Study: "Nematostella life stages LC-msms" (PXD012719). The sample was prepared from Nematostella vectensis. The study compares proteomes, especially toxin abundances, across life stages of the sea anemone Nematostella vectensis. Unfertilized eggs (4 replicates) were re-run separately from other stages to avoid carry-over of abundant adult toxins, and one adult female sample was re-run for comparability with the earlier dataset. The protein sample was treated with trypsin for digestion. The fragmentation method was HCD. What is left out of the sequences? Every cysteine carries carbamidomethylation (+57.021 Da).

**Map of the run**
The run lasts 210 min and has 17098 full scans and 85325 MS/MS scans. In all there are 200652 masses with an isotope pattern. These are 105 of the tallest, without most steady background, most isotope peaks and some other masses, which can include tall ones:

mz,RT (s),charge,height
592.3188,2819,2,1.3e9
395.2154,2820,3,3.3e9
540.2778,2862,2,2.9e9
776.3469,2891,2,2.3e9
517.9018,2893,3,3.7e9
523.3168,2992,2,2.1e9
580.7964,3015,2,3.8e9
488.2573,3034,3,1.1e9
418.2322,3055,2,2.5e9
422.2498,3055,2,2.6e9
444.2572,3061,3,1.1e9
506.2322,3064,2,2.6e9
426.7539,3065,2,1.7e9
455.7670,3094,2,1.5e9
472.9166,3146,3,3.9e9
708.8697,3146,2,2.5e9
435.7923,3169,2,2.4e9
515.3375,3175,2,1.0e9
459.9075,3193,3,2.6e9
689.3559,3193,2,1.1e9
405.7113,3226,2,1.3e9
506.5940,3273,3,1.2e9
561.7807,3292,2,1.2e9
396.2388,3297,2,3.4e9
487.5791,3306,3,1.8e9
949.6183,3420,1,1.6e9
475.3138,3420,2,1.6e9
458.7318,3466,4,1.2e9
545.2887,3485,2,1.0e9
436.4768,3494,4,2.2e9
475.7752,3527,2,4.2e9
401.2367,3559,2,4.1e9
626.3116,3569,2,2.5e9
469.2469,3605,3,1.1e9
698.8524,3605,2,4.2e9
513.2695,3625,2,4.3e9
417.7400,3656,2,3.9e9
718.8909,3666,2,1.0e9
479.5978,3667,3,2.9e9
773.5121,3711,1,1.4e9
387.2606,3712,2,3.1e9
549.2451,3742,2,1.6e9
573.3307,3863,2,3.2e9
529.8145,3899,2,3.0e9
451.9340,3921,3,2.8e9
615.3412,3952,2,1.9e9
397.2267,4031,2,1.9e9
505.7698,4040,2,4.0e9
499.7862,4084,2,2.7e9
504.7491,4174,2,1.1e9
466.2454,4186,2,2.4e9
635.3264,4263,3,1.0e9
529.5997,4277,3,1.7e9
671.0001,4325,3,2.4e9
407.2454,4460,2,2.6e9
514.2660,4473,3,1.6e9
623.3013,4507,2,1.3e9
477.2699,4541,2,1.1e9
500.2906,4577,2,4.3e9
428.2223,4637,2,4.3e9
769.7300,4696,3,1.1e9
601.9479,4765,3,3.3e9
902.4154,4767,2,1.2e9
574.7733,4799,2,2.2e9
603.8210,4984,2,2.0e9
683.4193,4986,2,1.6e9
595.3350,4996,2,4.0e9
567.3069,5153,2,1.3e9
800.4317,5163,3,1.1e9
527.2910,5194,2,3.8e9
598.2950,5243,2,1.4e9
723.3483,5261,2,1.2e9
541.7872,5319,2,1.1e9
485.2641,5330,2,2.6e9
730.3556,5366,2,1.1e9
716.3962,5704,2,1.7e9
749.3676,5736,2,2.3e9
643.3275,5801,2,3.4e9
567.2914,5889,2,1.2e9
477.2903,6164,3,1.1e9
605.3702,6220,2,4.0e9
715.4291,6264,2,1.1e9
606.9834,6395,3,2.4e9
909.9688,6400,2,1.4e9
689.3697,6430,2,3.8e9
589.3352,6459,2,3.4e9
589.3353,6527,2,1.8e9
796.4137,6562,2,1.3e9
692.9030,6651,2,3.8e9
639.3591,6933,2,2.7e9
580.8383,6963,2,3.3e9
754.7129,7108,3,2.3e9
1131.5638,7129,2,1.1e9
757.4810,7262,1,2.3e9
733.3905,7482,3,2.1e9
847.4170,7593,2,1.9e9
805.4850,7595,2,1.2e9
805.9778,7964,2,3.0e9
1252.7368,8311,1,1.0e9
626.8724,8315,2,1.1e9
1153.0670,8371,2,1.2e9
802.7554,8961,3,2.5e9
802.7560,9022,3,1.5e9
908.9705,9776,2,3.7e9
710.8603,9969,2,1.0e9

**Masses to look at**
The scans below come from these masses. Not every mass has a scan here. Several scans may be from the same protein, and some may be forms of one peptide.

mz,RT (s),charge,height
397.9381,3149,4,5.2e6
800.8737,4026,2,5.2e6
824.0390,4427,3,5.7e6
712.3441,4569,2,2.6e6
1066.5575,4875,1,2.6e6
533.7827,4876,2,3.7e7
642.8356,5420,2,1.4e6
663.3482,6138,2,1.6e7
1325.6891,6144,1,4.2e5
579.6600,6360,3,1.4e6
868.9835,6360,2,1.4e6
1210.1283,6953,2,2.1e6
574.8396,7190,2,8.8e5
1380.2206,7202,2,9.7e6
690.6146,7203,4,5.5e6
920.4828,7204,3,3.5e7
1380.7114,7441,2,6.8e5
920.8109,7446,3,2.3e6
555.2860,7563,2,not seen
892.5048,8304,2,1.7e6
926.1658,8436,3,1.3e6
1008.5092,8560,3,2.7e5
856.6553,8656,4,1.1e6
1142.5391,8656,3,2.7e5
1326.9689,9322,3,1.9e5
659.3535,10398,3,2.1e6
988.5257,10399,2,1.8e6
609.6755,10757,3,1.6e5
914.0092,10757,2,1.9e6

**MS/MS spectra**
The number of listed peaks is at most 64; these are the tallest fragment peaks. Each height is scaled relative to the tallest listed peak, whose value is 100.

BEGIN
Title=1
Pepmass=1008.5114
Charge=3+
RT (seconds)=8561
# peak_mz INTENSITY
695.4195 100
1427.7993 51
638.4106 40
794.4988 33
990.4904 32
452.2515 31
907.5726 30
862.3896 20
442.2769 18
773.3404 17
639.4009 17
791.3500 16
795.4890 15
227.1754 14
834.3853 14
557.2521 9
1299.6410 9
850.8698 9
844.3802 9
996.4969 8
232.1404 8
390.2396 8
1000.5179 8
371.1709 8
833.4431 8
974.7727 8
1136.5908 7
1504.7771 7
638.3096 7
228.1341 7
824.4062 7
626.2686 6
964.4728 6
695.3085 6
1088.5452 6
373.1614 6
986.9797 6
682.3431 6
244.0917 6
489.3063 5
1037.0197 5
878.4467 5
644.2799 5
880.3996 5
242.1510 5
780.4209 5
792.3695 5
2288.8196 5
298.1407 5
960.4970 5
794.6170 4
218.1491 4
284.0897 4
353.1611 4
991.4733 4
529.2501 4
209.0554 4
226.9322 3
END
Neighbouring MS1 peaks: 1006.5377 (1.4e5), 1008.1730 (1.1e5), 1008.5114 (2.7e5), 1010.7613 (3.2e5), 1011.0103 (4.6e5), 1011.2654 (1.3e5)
Best candidate: IIYVGSAECSDYDQVLDSVLVGPVPIGR with an M+2 precursor
Confidence: good
Also possible: n/a
From: Uncharacterized protein (NEMVEDRAFT_v1g178884, A7RJZ7)
Fragment annotation:
232.1404  y2+ +GR
442.2769  y4+ +PI
695.4195  y7+ +GPV
907.5726  y9+ +LV
227.1754  b2+ +II
390.2396  b3+ +Y
489.3063  b4+ +V
833.4431  b8+

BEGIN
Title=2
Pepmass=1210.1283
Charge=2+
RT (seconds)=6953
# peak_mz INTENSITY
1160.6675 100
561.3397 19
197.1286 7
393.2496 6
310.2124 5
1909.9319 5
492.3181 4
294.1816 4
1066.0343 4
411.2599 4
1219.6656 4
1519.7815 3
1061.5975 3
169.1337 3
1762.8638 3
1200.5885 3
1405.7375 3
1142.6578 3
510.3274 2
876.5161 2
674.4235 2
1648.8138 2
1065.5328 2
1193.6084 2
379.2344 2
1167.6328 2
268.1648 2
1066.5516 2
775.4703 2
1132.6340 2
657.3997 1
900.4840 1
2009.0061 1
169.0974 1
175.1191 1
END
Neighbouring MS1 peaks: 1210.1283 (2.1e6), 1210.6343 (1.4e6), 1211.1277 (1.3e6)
Best candidate: PVITVFNENGESAGQTTLPAVFK
Confidence: firm
Also possible: n/a
From: Large ribosomal subunit protein uL4 C-terminal domain-containing protein (NEMVEDRAFT_v1g237610, A7SZ61)
Fragment annotation:
294.1816  y2+ +FK
393.2496  y3+ +V
561.3397  y5+ +PA
674.4235  y6+ +L
775.4703  y7+ +T
876.5161  y8+ +T
1061.5975  y10+ +GQ
1132.6340  y11+ +A
1219.6656  y12+ +S
1405.7375  y14+ +GE
1519.7815  y15+ +N
1648.8138  y16+ +E
1762.8638  y17+ +N
1909.9319  y18+ +F
2009.0061  y19+ +V
197.1286  b2+ +PV
310.2124  b3+ +I
411.2599  b4+ +T
510.3274  b5+ +V
657.3997  b6+ +F
900.4840  b8+ +NE
1200.5885  b11+ +NGE
492.3181  b5-H2O+
169.1337  a2+
169.0974  internal-PA
268.1648  internal-PAV

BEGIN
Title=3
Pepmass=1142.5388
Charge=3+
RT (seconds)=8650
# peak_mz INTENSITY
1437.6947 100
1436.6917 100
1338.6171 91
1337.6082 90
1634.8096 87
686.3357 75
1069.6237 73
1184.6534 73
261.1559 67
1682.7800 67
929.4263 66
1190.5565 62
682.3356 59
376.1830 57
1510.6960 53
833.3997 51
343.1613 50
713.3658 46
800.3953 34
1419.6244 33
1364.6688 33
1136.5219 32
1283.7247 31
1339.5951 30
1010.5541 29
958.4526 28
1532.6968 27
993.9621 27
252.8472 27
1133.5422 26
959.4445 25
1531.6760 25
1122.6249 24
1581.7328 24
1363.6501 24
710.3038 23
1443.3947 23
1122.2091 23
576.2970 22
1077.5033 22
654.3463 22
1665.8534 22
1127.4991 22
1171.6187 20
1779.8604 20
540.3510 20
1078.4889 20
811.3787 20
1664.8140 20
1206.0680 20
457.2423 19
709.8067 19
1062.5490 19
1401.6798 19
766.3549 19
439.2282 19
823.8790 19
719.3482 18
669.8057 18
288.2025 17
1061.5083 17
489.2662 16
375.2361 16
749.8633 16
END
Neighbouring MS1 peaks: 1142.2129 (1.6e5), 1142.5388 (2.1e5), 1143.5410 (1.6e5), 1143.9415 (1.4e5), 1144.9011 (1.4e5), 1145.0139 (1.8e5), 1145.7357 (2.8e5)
Best candidate: KFCFVEFSNGSDIIDNIVFNFESHSIDNK with an M+3 precursor
Confidence: good
Also possible: n/a
From: RRM domain-containing protein (NEMVEDRAFT_v1g54798, A7SIE8)
Fragment annotation:
261.1559  y2+ +NK
376.1830  y3+ +D
489.2662  y4+ +I
576.2970  y5+ +S
713.3658  y6+ +H
800.3953  y7+ +S
929.4263  y8+ +E
1190.5565  y10+ +NF
1337.6082  y11+ +F
1436.6917  y12+ +V
682.3356  b5+
811.3787  b6+ +E
958.4526  b7+ +F
709.8067  b12++
1531.6760  b13+ +I
766.3549  b13++
993.9621  b17++
1581.7328  b27++
823.8790  y14-NH3++
654.3463  a5+
343.1613  internal-IDN
710.3038  b12++ isotope
1338.6171  y11+ isotope
1437.6947  y12+ isotope

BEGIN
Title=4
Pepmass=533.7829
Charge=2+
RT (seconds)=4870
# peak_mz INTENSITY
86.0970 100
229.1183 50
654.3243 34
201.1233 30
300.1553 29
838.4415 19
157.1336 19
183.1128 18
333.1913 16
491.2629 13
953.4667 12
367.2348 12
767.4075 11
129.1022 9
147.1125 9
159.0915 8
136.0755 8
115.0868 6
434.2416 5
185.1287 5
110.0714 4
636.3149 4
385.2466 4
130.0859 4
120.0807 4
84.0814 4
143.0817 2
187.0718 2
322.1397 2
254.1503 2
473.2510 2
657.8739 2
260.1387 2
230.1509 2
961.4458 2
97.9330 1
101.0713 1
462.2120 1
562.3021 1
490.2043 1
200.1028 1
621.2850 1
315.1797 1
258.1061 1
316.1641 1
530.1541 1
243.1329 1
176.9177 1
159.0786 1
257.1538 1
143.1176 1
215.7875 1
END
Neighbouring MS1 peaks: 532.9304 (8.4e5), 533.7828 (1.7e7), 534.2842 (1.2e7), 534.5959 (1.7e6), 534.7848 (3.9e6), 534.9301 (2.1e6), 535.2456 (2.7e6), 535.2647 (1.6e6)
Best candidate: LDAIYGTWK
Confidence: firm
Also possible: n/a
From: Large ribosomal subunit protein uL4 C-terminal domain-containing protein (NEMVEDRAFT_v1g237610, A7SZ61)
Fragment annotation:
147.1125  y1+ +K
333.1913  y2+ +W
434.2416  y3+ +T
491.2629  y4+ +G
654.3243  y5+ +Y
767.4075  y6+ +I
838.4415  y7+ +A
953.4667  y8+ +D
229.1183  b2+ +LD
300.1553  b3+ +A
129.1022  y1-H2O+
130.0859  y1-NH3+
315.1797  y2-H2O+
316.1641  y2-NH3+
473.2510  y4-H2O+
636.3149  y5-H2O+
201.1233  a2+
157.1336  internal-AI-CO
185.1287  internal-AI
187.0718  internal-DA
322.1397  internal-YGT
84.0814  imm(K-NH3)
86.0970  imm(L/I)
136.0755  imm(Y)
159.0915  imm(W)

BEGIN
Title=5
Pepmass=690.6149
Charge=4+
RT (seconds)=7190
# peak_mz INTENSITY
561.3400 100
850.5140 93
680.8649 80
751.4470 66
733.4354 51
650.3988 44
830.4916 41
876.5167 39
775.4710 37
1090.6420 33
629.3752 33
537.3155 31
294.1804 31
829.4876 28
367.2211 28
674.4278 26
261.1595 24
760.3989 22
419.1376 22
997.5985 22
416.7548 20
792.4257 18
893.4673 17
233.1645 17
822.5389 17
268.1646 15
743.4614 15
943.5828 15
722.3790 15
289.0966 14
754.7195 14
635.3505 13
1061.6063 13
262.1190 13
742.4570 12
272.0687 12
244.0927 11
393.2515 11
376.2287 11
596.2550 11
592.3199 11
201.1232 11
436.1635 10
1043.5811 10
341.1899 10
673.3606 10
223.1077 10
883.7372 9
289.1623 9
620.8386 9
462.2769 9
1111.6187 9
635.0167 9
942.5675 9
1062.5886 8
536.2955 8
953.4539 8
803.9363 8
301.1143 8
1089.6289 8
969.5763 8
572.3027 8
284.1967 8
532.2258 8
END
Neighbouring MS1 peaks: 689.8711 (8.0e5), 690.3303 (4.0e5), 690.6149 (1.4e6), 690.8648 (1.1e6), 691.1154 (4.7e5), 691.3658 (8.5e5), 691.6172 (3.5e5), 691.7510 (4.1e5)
Compared with scan 2, the neutral mass is about 340.19 Da heavier. Recurring here: that scan's y2+, y3+, y5+, y6+, y7+, y8+ and y10+. Shifted by that mass: that scan's b2+ to 537.3155 (b5+ here), b3+ to 650.3988 (b6+ here), b4+ to 751.4470 (b7+ here), b5+ to 850.5140 (b8+ here), b6+ to 997.5985 (b9+ here).
Best candidate: [Acetyl]-AARPVITVFNENGESAGQTTLPAVFK
Confidence: firm
Also possible: n/a
From: Large ribosomal subunit protein uL4 C-terminal domain-containing protein (NEMVEDRAFT_v1g237610, A7SZ61)
Fragment annotation:
294.1804  y2+ +FK
393.2515  y3+ +V
561.3400  y5+ +PA
674.4278  y6+ +L
775.4710  y7+ +T
876.5167  y8+ +T
1061.6063  y10+ +GQ
760.3989  y15++
341.1899  b3+ +[Acetyl]-AAR
537.3155  b5+ +PV
650.3988  b6+ +I
751.4470  b7+ +T
376.2287  b7++
850.5140  b8+ +V
997.5985  b9+ +F
1111.6187  b10+ +N
620.8386  b11++ +E
1043.5811  y10-H2O+
733.4354  b7-H2O+
367.2211  b7-H2O++
416.7548  b8-H2O++
201.1232  internal-TV
244.0927  internal-NE
262.1190  internal-FN
268.1646  internal-PAV
301.1143  internal-ENG

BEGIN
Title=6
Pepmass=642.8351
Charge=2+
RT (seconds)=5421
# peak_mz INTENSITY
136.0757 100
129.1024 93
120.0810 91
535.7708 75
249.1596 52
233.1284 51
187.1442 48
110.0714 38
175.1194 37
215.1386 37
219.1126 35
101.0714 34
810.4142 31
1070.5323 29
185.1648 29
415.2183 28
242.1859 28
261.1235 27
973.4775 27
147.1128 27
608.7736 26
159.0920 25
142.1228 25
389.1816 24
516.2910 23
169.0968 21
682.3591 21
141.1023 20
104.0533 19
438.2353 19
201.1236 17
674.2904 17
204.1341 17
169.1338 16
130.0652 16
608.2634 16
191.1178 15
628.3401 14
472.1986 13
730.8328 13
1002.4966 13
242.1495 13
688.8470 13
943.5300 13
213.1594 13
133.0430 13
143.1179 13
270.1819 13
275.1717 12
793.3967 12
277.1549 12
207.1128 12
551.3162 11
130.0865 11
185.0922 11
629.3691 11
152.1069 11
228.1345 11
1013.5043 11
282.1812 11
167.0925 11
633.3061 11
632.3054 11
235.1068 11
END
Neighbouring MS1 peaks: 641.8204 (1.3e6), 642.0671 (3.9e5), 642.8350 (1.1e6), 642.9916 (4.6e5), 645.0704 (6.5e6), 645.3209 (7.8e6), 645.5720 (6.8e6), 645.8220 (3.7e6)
Best candidate: LTPYQMLYAGK
Confidence: firm
Also possible: n/a
From: Protein-serine/threonine kinase (NEMVEDRAFT_v1g227127, A7SER7)
Fragment annotation:
147.1128  y1+ +K
204.1341  y2+ +G
275.1717  y3+ +A
438.2353  y4+ +Y
551.3162  y5+ +L
682.3591  y6+ +M
810.4142  y7+ +Q
973.4775  y8+ +Y
1070.5323  y9+ +P
535.7708  y9++
215.1386  b2+ +LT
129.1024  y1-H2O+
130.0865  y1-NH3+
793.3967  y7-NH3+
187.1442  a2+
389.1816  internal-PYQ
633.3061  internal-PYQML
101.0714  imm(Q)
104.0533  imm(M)
136.0757  imm(Y)

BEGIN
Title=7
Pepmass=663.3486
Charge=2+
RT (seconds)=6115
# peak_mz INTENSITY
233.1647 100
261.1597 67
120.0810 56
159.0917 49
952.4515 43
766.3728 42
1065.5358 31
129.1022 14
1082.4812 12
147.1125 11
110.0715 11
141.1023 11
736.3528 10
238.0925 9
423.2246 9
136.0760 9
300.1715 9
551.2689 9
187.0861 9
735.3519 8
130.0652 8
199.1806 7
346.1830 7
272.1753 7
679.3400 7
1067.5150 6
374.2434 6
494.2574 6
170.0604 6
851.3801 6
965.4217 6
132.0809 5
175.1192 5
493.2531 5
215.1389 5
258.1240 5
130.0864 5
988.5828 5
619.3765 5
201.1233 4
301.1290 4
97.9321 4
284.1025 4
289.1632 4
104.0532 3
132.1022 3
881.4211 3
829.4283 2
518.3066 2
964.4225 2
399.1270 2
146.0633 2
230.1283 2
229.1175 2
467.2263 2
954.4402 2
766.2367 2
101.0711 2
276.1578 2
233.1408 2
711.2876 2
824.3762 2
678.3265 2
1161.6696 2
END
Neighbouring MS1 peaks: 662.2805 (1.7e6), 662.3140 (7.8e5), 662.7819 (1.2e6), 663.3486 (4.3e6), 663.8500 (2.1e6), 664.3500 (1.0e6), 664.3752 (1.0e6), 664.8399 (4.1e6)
Best candidate: FIIWSQGAFEK
Confidence: firm
Also possible: n/a
From: Large ribosomal subunit protein uL4 C-terminal domain-containing protein (NEMVEDRAFT_v1g237610, A7SZ61)
Fragment annotation:
147.1125  y1+ +K
276.1578  y2+ +E
423.2246  y3+ +F
494.2574  y4+ +A
679.3400  y6+ +QG
766.3728  y7+ +S
952.4515  y8+ +W
1065.5358  y9+ +I
261.1597  b2+ +FI
374.2434  b3+ +I
129.1022  y1-H2O+
130.0864  y1-NH3+
233.1647  a2+
272.1753  internal-IW-CO
300.1715  internal-IW
101.0711  imm(Q)
120.0810  imm(F)
159.0917  imm(W)

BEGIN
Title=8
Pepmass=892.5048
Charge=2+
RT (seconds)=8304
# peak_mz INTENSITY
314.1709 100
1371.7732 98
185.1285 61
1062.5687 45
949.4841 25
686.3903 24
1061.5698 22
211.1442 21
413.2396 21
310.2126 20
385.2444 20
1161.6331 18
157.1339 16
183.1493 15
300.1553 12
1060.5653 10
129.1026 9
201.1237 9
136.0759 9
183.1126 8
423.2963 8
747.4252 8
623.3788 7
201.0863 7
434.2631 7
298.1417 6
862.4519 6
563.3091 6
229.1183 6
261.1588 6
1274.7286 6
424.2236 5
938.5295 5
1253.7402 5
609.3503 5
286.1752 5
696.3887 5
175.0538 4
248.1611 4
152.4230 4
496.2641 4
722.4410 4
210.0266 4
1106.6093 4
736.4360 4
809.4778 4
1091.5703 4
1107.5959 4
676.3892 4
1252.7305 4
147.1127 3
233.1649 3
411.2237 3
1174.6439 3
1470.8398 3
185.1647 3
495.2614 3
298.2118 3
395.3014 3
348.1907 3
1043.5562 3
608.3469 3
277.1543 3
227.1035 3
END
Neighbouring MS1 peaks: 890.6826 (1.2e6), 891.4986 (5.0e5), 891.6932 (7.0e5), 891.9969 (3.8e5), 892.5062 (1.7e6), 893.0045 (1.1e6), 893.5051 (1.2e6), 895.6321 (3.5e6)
Best candidate: IAEVPLVISDAIESVTK
Confidence: firm
Also possible: n/a
From: Large ribosomal subunit protein uL4 C-terminal domain-containing protein (NEMVEDRAFT_v1g237610, A7SZ61)
Fragment annotation:
147.1127  y1+ +K
248.1611  y2+ +T
434.2631  y4+ +SV
563.3091  y5+ +E
676.3892  y6+ +I
747.4252  y7+ +A
862.4519  y8+ +D
949.4841  y9+ +S
1062.5687  y10+ +I
1161.6331  y11+ +V
1274.7286  y12+ +L
1371.7732  y13+ +P
686.3903  y13++
1470.8398  y14+ +V
185.1285  b2+ +IA
314.1709  b3+ +E
413.2396  b4+ +V
623.3788  b6+ +PL
722.4410  b7+ +V
129.1026  y1-H2O+
157.1339  a2+
286.1752  a3+
385.2444  a4+
183.1126  internal-IS-H2O
183.1493  internal-PL-CO
201.0863  internal-AE
201.1237  internal-IS
211.1442  internal-PL
229.1183  internal-EV
300.1553  internal-AEV
310.2126  internal-VPL
423.2963  internal-PLVI

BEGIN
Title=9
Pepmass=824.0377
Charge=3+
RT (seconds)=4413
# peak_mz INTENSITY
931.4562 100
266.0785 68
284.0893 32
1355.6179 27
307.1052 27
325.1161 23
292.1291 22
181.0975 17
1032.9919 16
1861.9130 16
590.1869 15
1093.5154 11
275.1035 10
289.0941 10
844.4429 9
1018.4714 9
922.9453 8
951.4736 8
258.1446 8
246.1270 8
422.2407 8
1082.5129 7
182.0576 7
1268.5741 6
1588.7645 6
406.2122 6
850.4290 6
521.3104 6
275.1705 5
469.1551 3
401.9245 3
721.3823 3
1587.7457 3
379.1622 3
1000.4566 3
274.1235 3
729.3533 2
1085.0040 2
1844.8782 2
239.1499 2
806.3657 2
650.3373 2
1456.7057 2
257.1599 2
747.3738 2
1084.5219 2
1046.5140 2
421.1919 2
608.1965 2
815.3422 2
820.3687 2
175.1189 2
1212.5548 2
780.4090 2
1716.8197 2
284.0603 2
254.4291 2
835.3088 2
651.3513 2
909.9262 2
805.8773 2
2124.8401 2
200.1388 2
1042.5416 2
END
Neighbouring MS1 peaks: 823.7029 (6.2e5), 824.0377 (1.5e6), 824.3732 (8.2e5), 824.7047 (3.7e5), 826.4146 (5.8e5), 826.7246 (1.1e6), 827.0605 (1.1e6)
Best candidate: no reliable match

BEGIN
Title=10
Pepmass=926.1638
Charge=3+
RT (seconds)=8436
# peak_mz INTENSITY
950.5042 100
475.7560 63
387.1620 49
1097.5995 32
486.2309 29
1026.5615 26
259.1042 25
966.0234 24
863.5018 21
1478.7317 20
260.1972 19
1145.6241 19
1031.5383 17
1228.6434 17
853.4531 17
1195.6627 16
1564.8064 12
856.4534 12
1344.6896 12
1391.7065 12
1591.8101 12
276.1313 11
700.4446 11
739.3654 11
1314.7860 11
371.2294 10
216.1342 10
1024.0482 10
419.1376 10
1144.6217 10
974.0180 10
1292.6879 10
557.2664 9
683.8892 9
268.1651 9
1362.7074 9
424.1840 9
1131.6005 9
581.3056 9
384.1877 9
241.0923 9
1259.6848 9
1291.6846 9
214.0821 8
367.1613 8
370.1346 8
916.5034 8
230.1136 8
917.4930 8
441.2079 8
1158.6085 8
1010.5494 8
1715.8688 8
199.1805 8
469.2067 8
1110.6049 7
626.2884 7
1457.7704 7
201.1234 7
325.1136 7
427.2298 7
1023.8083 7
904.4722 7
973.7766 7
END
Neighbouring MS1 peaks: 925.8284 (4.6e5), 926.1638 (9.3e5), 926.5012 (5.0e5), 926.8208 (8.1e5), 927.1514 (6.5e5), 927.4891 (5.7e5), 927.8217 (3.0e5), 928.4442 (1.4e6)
Best candidate: QTATITVMPVAVTTAFLDNAKDDILK
Confidence: good
Also possible: n/a
From: REJ domain-containing protein (NEMVEDRAFT_v1g246031, A7SLH6)
Fragment annotation:
260.1972  y2+ +LK
916.5034  y8+
1031.5383  y9+ +D
1144.6217  y10+ +L
1291.6846  y11+ +F
1362.7074  y12+ +A
1564.8064  y14+ +TT
917.4930  y17++ +VAV
966.0234  y18++ +P
1131.6005  y21++ +TVM
230.1136  b2+ +QT
1344.6896  y12-H2O+
384.1877  b4-H2O+
1195.6627  b12-NH3+
1292.6879  y11+ isotope

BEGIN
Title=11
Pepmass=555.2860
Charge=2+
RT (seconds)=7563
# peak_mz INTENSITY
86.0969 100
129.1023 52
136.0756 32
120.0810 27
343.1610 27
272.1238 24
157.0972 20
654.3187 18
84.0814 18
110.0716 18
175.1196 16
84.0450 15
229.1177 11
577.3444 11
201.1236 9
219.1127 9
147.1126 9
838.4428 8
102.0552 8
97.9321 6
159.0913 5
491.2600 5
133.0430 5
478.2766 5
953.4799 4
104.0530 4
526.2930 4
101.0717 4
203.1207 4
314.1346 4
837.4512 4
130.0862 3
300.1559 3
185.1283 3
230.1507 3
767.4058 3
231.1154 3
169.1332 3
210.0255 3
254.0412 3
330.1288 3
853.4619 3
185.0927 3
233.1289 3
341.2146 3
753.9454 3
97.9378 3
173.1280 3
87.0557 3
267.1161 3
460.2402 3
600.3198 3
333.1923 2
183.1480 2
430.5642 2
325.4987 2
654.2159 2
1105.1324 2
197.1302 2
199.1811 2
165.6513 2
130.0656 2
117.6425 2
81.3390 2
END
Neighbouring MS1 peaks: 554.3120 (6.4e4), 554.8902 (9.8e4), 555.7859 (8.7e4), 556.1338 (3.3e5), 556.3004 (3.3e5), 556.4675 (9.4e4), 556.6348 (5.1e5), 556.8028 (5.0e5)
Compared with scan 4, the neutral mass is about 43.01 Da heavier. Shared peaks include that scan's y1+, y2+, y4+, y5+, y6+, y7+ and y8+. Shifted by that mass: scan 4's b2+ to 272.1238, b3+ to 343.1610.
Best candidate: [Carbamyl]-LDAIYGTWK
Confidence: good
Also possible: n/a
From: Large ribosomal subunit protein uL4 C-terminal domain-containing protein (NEMVEDRAFT_v1g237610, A7SZ61)
Fragment annotation:
147.1126  y1+ +K
333.1923  y2+ +W
491.2600  y4+ +GT
654.3187  y5+ +Y
767.4058  y6+ +I
838.4428  y7+ +A
953.4799  y8+ +D
157.0972  b1+ +[Carbamyl]-L
272.1238  b2+ +D
343.1610  b3+ +A
130.0862  y1-NH3+
129.1023  a1+
185.1283  internal-AI
300.1559  internal-DAI
84.0814  imm(K-NH3)
86.0969  imm(L/I)
136.0756  imm(Y)
159.0913  imm(W)

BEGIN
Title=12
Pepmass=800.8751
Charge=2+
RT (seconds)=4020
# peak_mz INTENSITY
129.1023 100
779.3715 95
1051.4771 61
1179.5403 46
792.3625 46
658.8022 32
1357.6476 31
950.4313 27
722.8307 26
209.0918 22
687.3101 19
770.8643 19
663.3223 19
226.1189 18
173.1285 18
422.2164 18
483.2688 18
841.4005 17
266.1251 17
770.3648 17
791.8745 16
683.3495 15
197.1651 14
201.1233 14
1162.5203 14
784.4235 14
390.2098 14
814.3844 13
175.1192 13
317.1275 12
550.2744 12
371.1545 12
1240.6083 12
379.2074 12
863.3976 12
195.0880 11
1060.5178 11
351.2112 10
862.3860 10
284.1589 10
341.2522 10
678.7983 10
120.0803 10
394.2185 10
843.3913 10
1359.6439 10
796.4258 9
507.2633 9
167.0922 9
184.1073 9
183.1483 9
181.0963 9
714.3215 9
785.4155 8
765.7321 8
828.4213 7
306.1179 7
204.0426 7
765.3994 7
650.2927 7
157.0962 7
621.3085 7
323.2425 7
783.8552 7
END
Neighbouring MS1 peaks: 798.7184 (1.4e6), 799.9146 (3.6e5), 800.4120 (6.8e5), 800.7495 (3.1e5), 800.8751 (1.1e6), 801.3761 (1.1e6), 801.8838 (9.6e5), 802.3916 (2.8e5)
Best candidate: [Carbamyl]-LAGHQTSAESWGTGR
Confidence: good
Also possible: n/a
From: Large ribosomal subunit protein uL4 C-terminal domain-containing protein (NEMVEDRAFT_v1g237610, A7SZ61)
Fragment annotation:
175.1192  y1+ +R
390.2098  y4+ +GTG
663.3223  y6+ +SW
792.3625  y7+ +E
863.3976  y8+ +A
950.4313  y9+ +S
1051.4771  y10+ +T
1179.5403  y11+ +Q
658.8022  y12++ +H
687.3101  y13++ +G
722.8307  y14++ +A
157.0962  b1+ +[Carbamyl]-L
422.2164  b4+ +AGH
550.2744  b5+ +Q
1162.5203  y11-NH3+
650.2927  y12-NH3++
678.7983  y13-NH3++
714.3215  y14-NH3++
129.1023  a1+
394.2185  a4+
791.8745  p-H2O++
167.0922  internal-GH-CO
195.0880  internal-GH
266.1251  internal-HQ

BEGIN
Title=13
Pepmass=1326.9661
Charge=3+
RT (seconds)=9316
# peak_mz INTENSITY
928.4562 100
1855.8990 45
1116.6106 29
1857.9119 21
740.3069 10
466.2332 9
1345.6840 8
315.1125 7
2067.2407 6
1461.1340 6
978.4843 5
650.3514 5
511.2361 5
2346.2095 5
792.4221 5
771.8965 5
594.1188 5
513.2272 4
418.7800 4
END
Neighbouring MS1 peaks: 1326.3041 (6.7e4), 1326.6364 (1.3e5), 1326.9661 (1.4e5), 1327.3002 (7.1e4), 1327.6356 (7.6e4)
Best candidate: SFESADWNSALGNMGALLSAVPCGPVNDPVQAAAITSMK with an M+2 precursor
Confidence: speculative
Also possible: SFESADWN[Deamidated]SALGNMGALLSAVPCGPVNDPVQAAAITSMK with an M+1 precursor (speculative); SFESADWNSALGN[Deamidated]MGALLSAVPCGPVNDPVQAAAITSMK with an M+1 precursor (speculative)
From: REJ domain-containing protein (NEMVEDRAFT_v1g246031, A7SLH6), if the peptide is right
Fragment annotation (top candidate):
466.2332  y4+
650.3514  y6+ +AI
792.4221  y8+ +AA
1116.6106  y11+ +PVQ
1345.6840  y13+ +ND
1855.8990  y18+
928.4562  y18++
315.1125  internal-PCG
511.2361  internal-PCGPV

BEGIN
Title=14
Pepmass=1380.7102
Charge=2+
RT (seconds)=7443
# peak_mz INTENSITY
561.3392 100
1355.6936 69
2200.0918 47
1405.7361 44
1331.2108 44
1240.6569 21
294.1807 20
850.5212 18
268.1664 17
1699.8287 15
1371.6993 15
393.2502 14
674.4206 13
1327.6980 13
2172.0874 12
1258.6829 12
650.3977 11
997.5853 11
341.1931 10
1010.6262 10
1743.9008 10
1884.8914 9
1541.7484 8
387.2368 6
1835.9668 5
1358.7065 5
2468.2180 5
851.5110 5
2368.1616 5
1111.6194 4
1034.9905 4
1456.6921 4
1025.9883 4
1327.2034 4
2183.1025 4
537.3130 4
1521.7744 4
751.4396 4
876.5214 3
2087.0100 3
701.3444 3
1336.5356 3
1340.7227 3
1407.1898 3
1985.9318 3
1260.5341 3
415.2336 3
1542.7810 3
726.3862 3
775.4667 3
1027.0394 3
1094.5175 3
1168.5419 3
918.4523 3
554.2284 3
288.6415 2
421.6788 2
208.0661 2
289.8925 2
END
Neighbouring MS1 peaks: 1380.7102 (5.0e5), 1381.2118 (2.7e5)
Best candidate: unknown

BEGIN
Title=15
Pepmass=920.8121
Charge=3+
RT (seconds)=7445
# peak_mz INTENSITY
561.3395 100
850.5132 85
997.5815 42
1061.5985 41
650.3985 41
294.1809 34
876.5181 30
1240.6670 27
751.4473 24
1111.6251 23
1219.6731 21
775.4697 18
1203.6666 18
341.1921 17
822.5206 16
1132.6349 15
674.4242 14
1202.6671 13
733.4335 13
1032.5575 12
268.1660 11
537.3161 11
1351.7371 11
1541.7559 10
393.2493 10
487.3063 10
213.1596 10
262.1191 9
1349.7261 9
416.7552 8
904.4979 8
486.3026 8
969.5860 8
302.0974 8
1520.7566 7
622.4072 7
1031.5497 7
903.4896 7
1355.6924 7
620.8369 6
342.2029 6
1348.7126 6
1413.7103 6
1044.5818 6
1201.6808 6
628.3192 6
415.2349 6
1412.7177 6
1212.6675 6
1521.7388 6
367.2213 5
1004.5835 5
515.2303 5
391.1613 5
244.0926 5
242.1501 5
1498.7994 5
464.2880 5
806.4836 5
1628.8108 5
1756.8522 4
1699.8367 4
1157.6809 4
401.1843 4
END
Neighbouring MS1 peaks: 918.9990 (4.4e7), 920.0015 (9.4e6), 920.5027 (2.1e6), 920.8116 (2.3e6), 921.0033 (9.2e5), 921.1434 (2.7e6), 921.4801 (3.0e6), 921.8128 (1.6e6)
Best candidate: none found

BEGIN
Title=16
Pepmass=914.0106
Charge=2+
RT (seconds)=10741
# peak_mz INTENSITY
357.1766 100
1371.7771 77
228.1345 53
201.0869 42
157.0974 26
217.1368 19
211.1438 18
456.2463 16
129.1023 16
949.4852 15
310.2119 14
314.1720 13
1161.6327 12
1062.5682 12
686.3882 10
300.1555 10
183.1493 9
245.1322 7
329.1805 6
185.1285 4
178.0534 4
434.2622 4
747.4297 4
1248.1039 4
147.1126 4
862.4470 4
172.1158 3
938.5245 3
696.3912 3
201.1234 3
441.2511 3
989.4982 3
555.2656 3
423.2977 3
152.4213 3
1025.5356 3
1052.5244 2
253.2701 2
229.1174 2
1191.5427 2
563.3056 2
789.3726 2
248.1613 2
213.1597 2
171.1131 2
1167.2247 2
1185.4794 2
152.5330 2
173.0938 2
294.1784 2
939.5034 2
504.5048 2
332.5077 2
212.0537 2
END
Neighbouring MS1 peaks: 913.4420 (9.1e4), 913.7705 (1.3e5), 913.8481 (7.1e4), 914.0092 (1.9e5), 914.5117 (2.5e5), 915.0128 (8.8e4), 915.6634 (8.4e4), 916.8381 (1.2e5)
Compared with scan 8, the neutral mass is about 43.01 Da heavier. Shared peaks include that scan's y5+, y7+, y8+, y9+, y10+, y11+, y13+ and y13++. Moved by the same mass: that scan's b2+ to 228.1345, b3+ to 357.1766, b4+ to 456.2463.
Best candidate: [Carbamyl]-IAEVPLVISDAIESVTK
Confidence: good
Also possible: n/a
From: Large ribosomal subunit protein uL4 C-terminal domain-containing protein (NEMVEDRAFT_v1g237610, A7SZ61)
Fragment annotation:
147.1126  y1+ +K
248.1613  y2+ +T
434.2622  y4+ +SV
563.3056  y5+ +E
747.4297  y7+ +AI
862.4470  y8+ +D
949.4852  y9+ +S
1062.5682  y10+ +I
1161.6327  y11+ +V
1371.7771  y13+ +PL
686.3882  y13++
157.0974  b1+ +[Carbamyl]-I
228.1345  b2+ +A
357.1766  b3+ +E
456.2463  b4+ +V
129.1023  a1+
329.1805  a3+
173.0938  internal-AE-CO
183.1493  internal-PL-CO
185.1285  internal-AI
201.0869  internal-AE
201.1234  internal-IS
211.1438  internal-PL
213.1597  internal-LV
229.1174  internal-EV
300.1555  internal-AEV
310.2119  internal-VPL
314.1720  internal-AIE
423.2977  internal-PLVI

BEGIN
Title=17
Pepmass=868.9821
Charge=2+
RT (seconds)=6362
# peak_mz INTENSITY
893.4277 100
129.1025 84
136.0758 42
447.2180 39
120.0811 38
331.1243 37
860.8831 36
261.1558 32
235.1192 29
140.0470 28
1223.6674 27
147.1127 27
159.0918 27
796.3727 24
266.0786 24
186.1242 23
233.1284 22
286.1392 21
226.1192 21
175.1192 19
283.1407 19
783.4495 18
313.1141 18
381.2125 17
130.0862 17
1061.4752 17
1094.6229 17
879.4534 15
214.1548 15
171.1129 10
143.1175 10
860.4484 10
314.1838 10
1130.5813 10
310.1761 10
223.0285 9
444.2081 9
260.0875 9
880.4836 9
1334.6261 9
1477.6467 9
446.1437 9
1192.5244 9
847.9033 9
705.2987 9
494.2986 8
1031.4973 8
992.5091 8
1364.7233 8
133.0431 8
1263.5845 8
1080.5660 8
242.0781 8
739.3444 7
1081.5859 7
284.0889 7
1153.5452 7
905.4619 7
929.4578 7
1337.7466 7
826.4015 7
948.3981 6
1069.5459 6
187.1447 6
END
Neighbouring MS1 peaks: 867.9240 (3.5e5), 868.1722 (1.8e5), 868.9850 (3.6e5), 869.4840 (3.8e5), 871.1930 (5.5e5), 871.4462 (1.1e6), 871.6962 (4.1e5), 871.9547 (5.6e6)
Best candidate: GKQSLETICLLLAYK
Confidence: firm
Also possible: n/a
From: Serine/threonine-protein phosphatase (NEMVEDRAFT_v1g240980, A7RVJ0)
Fragment annotation:
147.1127  y1+ +K
310.1761  y2+ +Y
381.2125  y3+ +A
494.2986  y4+ +L
880.4836  y7+ +CLL
1094.6229  y9+ +TI
1223.6674  y10+ +E
186.1242  b2+ +GK
314.1838  b3+ +Q
1130.5813  b10+
129.1025  y1-H2O+
130.0862  y1-NH3+
133.0431  imm(C(cam))
136.0758  imm(Y)

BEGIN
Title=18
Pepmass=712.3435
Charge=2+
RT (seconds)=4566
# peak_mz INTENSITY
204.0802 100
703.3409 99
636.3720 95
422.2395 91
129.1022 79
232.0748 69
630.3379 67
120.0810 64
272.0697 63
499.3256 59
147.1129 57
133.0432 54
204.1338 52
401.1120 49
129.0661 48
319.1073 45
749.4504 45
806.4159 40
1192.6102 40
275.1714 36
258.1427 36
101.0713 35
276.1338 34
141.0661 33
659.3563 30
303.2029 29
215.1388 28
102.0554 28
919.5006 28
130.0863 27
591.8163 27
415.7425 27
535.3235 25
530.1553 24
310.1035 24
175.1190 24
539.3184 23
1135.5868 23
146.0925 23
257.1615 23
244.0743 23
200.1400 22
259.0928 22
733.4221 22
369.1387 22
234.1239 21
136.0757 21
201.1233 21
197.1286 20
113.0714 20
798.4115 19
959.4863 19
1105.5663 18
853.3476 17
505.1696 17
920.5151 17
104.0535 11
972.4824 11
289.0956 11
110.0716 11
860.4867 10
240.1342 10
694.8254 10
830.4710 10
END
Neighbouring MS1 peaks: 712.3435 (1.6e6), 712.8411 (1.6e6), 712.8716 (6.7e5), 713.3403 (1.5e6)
Best candidate: CASGEIFCPVVGK
Confidence: good
Also possible: n/a
From: REJ domain-containing protein (NEMVEDRAFT_v1g246031, A7SLH6)
Fragment annotation:
147.1129  y1+ +K
204.1338  y2+ +G
303.2029  y3+ +V
499.3256  y5+ +PV
659.3563  y6+ +C
806.4159  y7+ +F
919.5006  y8+ +I
1105.5663  y10+ +GE
1192.6102  y11+ +S
232.0748  b2+ +CA
319.1073  b3+ +S
505.1696  b5+ +GE
129.1022  y1-H2O+
130.0863  y1-NH3+
133.0432  a1+
204.0802  a2+
703.3409  p-H2O++
102.0554  imm(E)
120.0810  imm(F)

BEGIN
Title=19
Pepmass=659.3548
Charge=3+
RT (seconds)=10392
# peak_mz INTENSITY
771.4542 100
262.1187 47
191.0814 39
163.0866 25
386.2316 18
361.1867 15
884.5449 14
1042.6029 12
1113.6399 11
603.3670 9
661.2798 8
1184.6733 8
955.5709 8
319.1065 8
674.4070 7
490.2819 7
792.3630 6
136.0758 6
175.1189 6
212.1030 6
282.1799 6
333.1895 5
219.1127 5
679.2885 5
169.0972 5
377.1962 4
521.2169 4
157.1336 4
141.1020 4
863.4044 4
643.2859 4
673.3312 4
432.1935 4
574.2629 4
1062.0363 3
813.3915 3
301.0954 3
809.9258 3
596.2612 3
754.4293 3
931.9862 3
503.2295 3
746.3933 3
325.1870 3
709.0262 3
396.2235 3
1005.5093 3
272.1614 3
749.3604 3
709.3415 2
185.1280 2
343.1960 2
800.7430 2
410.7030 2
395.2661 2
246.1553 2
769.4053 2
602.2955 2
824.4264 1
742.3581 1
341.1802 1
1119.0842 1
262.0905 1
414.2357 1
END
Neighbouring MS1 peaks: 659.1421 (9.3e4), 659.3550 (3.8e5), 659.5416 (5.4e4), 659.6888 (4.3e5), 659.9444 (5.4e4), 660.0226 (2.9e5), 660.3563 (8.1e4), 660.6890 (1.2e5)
Best candidate: [Carbamyl]-FAVCSALAASALPALIMAR
Confidence: good
Also possible: n/a
From: Large ribosomal subunit protein uL4 C-terminal domain-containing protein (NEMVEDRAFT_v1g237610, A7SZ61)
Fragment annotation:
175.1189  y1+ +R
246.1553  y2+ +A
377.1962  y3+ +M
490.2819  y4+ +I
603.3670  y5+ +L
674.4070  y6+ +A
771.4542  y7+ +P
386.2316  y7++
884.5449  y8+ +L
955.5709  y9+ +A
1042.6029  y10+ +S
1113.6399  y11+ +A
1184.6733  y12+ +A
191.0814  b1+ +[Carbamyl]-F
262.1187  b2+ +A
361.1867  b3+ +V
521.2169  b4+ +C
679.2885  b6+ +SA
792.3630  b7+ +L
863.4044  b8+ +A
754.4293  y7-NH3+
661.2798  b6-H2O+
163.0866  a1+
333.1895  a3+
141.1020  internal-PA-CO
157.1336  internal-AL-CO
169.0972  internal-PA
185.1280  internal-AL
272.1614  internal-SAL
282.1799  internal-ALP
301.0954  internal-CSA-H2O
319.1065  internal-CSA
343.1960  internal-SALA
395.2661  internal-LPAL
432.1935  internal-CSAL

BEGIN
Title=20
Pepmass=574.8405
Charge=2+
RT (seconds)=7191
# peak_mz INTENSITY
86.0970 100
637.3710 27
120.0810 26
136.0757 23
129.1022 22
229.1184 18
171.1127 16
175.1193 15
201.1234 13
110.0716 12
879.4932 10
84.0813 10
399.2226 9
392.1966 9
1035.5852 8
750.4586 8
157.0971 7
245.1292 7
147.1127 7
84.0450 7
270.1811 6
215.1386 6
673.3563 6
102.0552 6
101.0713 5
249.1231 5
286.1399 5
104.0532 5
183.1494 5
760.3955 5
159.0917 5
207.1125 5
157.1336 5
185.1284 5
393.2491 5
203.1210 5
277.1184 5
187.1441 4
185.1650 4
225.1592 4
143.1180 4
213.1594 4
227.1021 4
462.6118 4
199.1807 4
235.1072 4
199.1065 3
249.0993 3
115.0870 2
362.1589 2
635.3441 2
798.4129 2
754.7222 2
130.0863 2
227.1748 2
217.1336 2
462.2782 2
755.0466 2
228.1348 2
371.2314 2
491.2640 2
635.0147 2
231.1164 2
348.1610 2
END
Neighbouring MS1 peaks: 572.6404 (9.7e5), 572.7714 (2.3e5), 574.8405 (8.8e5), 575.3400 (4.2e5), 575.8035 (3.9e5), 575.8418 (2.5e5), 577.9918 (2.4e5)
Best candidate: LGVEIPFFVK
Confidence: firm
Also possible: n/a
From: Lariat debranching enzyme C-terminal domain-containing protein (NEMVEDRAFT_v1g12306, A7SUW5)
Fragment annotation:
147.1127  y1+ +K
393.2491  y3+ +FV
637.3710  y5+ +PF
750.4586  y6+ +I
879.4932  y7+ +E
1035.5852  y9+ +GV
171.1127  b2+ +LG
270.1811  b3+ +V
399.2226  b4+ +E
129.1022  y1-H2O+
130.0863  y1-NH3+
143.1180  a2+
371.2314  a4+
157.0971  internal-GV
201.1234  internal-VE-CO
217.1336  internal-PF-CO
229.1184  internal-VE
245.1292  internal-PF
286.1399  internal-GVE
392.1966  internal-PFF
491.2640  internal-PFFV
84.0450  imm(E-H2O)
84.0813  imm(K-NH3)
86.0970  imm(L/I)
102.0552  imm(E)
120.0810  imm(F)

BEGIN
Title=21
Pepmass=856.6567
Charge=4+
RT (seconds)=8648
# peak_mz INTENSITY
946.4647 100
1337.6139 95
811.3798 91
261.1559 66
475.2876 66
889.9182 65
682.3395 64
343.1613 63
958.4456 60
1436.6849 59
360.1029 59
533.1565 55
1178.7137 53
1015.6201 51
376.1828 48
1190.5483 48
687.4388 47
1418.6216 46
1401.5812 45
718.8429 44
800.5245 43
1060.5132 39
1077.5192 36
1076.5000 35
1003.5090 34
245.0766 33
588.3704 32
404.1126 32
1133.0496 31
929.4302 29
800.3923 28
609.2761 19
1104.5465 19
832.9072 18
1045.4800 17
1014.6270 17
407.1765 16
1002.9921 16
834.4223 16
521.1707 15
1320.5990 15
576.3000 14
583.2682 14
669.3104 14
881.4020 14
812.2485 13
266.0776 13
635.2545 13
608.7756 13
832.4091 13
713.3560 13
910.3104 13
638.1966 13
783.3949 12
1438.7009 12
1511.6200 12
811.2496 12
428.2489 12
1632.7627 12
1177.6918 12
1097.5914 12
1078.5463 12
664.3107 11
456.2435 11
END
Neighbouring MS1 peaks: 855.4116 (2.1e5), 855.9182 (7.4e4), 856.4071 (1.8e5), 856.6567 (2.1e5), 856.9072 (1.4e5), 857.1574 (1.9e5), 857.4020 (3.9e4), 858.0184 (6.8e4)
Best candidate: KFCFVEFSNGSDIIDNIVFNFESHSIDNK with an M+1 precursor
Confidence: firm
Also possible: n/a
From: RRM domain-containing protein (NEMVEDRAFT_v1g54798, A7SIE8)
Fragment annotation:
261.1559  y2+ +NK
376.1828  y3+ +D
576.3000  y5+ +SI
713.3560  y6+ +H
800.3923  y7+ +S
929.4302  y8+ +E
1076.5000  y9+ +F
1190.5483  y10+ +N
1337.6139  y11+ +F
669.3104  y11++
1436.6849  y12+ +V
718.8429  y12++
832.4091  y14++ +NI
889.9182  y15++ +D
946.4647  y16++ +I
1002.9921  y17++ +I
1060.5132  y18++ +D
583.2682  b4+
682.3395  b5+ +V
811.3798  b6+ +E
958.4456  b7+ +F
1045.4800  b8+ +S
608.7756  b10++ +NG
1418.6216  b12+ +SD
1320.5990  y11-NH3+
881.4020  y15-NH3++
1401.5812  b12-NH3+
343.1613  internal-IDN
407.1765  internal-CFV
456.2435  internal-IIDN
609.2761  b10++ isotope
832.9072  y14++ isotope

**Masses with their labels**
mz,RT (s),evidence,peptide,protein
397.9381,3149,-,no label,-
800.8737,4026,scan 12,[Carbamyl]-LAGHQTSAESWGTGR,Large ribosomal subunit protein uL4 C-terminal domain-containing protein (A7SZ61)
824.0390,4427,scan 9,no label,-
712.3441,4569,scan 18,CASGEIFCPVVGK,REJ domain-containing protein (A7SLH6)
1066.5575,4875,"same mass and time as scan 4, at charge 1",LDAIYGTWK,Large ribosomal subunit protein uL4 C-terminal domain-containing protein (A7SZ61)
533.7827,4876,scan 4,LDAIYGTWK,Large ribosomal subunit protein uL4 C-terminal domain-containing protein (A7SZ61)
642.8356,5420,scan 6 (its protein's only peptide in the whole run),LTPYQMLYAGK,Protein-serine/threonine kinase (A7SER7) (rests on one peptide)
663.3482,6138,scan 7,FIIWSQGAFEK,Large ribosomal subunit protein uL4 C-terminal domain-containing protein (A7SZ61)
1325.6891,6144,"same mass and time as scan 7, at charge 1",FIIWSQGAFEK,Large ribosomal subunit protein uL4 C-terminal domain-containing protein (A7SZ61)
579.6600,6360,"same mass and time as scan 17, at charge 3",GKQSLETICLLLAYK,Serine/threonine-protein phosphatase (A7RVJ0)
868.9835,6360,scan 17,GKQSLETICLLLAYK,Serine/threonine-protein phosphatase (A7RVJ0)
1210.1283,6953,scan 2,PVITVFNENGESAGQTTLPAVFK,Large ribosomal subunit protein uL4 C-terminal domain-containing protein (A7SZ61)
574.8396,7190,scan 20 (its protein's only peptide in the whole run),LGVEIPFFVK,Lariat debranching enzyme C-terminal domain-containing protein (A7SUW5) (rests on one peptide)
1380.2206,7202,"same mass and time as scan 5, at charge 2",[Acetyl]-AARPVITVFNENGESAGQTTLPAVFK,Large ribosomal subunit protein uL4 C-terminal domain-containing protein (A7SZ61)
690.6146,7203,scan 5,[Acetyl]-AARPVITVFNENGESAGQTTLPAVFK,Large ribosomal subunit protein uL4 C-terminal domain-containing protein (A7SZ61)
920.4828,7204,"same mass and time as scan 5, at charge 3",[Acetyl]-AARPVITVFNENGESAGQTTLPAVFK,Large ribosomal subunit protein uL4 C-terminal domain-containing protein (A7SZ61)
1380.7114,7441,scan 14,no label,-
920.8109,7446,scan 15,no label,-
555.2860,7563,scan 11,[Carbamyl]-LDAIYGTWK,Large ribosomal subunit protein uL4 C-terminal domain-containing protein (A7SZ61)
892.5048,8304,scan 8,IAEVPLVISDAIESVTK,Large ribosomal subunit protein uL4 C-terminal domain-containing protein (A7SZ61)
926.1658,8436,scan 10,QTATITVMPVAVTTAFLDNAKDDILK,REJ domain-containing protein (A7SLH6)
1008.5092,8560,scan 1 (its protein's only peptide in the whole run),IIYVGSAECSDYDQVLDSVLVGPVPIGR with an M+2 precursor,Uncharacterized protein (A7RJZ7) (rests on one peptide)
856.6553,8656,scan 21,KFCFVEFSNGSDIIDNIVFNFESHSIDNK with an M+1 precursor,RRM domain-containing protein (A7SIE8)
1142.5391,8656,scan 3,KFCFVEFSNGSDIIDNIVFNFESHSIDNK with an M+3 precursor,RRM domain-containing protein (A7SIE8)
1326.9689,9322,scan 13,SFESADWNSALGNMGALLSAVPCGPVNDPVQAAAITSMK with an M+2 precursor (only a guess),"REJ domain-containing protein (A7SLH6), if the peptide is right"
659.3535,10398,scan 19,[Carbamyl]-FAVCSALAASALPALIMAR,Large ribosomal subunit protein uL4 C-terminal domain-containing protein (A7SZ61)
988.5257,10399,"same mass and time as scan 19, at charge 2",[Carbamyl]-FAVCSALAASALPALIMAR,Large ribosomal subunit protein uL4 C-terminal domain-containing protein (A7SZ61)
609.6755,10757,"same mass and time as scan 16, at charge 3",[Carbamyl]-IAEVPLVISDAIESVTK,Large ribosomal subunit protein uL4 C-terminal domain-containing protein (A7SZ61)
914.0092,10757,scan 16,[Carbamyl]-IAEVPLVISDAIESVTK,Large ribosomal subunit protein uL4 C-terminal domain-containing protein (A7SZ61)

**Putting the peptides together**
- Scans 2, 4, 5, 7, 8, 11, 12, 16 and 19: 7 peptides of Large ribosomal subunit protein uL4 C-terminal domain-containing protein (NEMVEDRAFT_v1g237610, A7SZ61). These scans cover residues 2-27, 55-69, 120-138, 145-161 and 247-266 of its 358 residues.
- Scans 10 and 18: 2 peptides of REJ domain-containing protein (NEMVEDRAFT_v1g246031, A7SLH6). These scans cover residues 75-87 and 2500-2525 of its 3102 residues. Scan 13 may belong here too.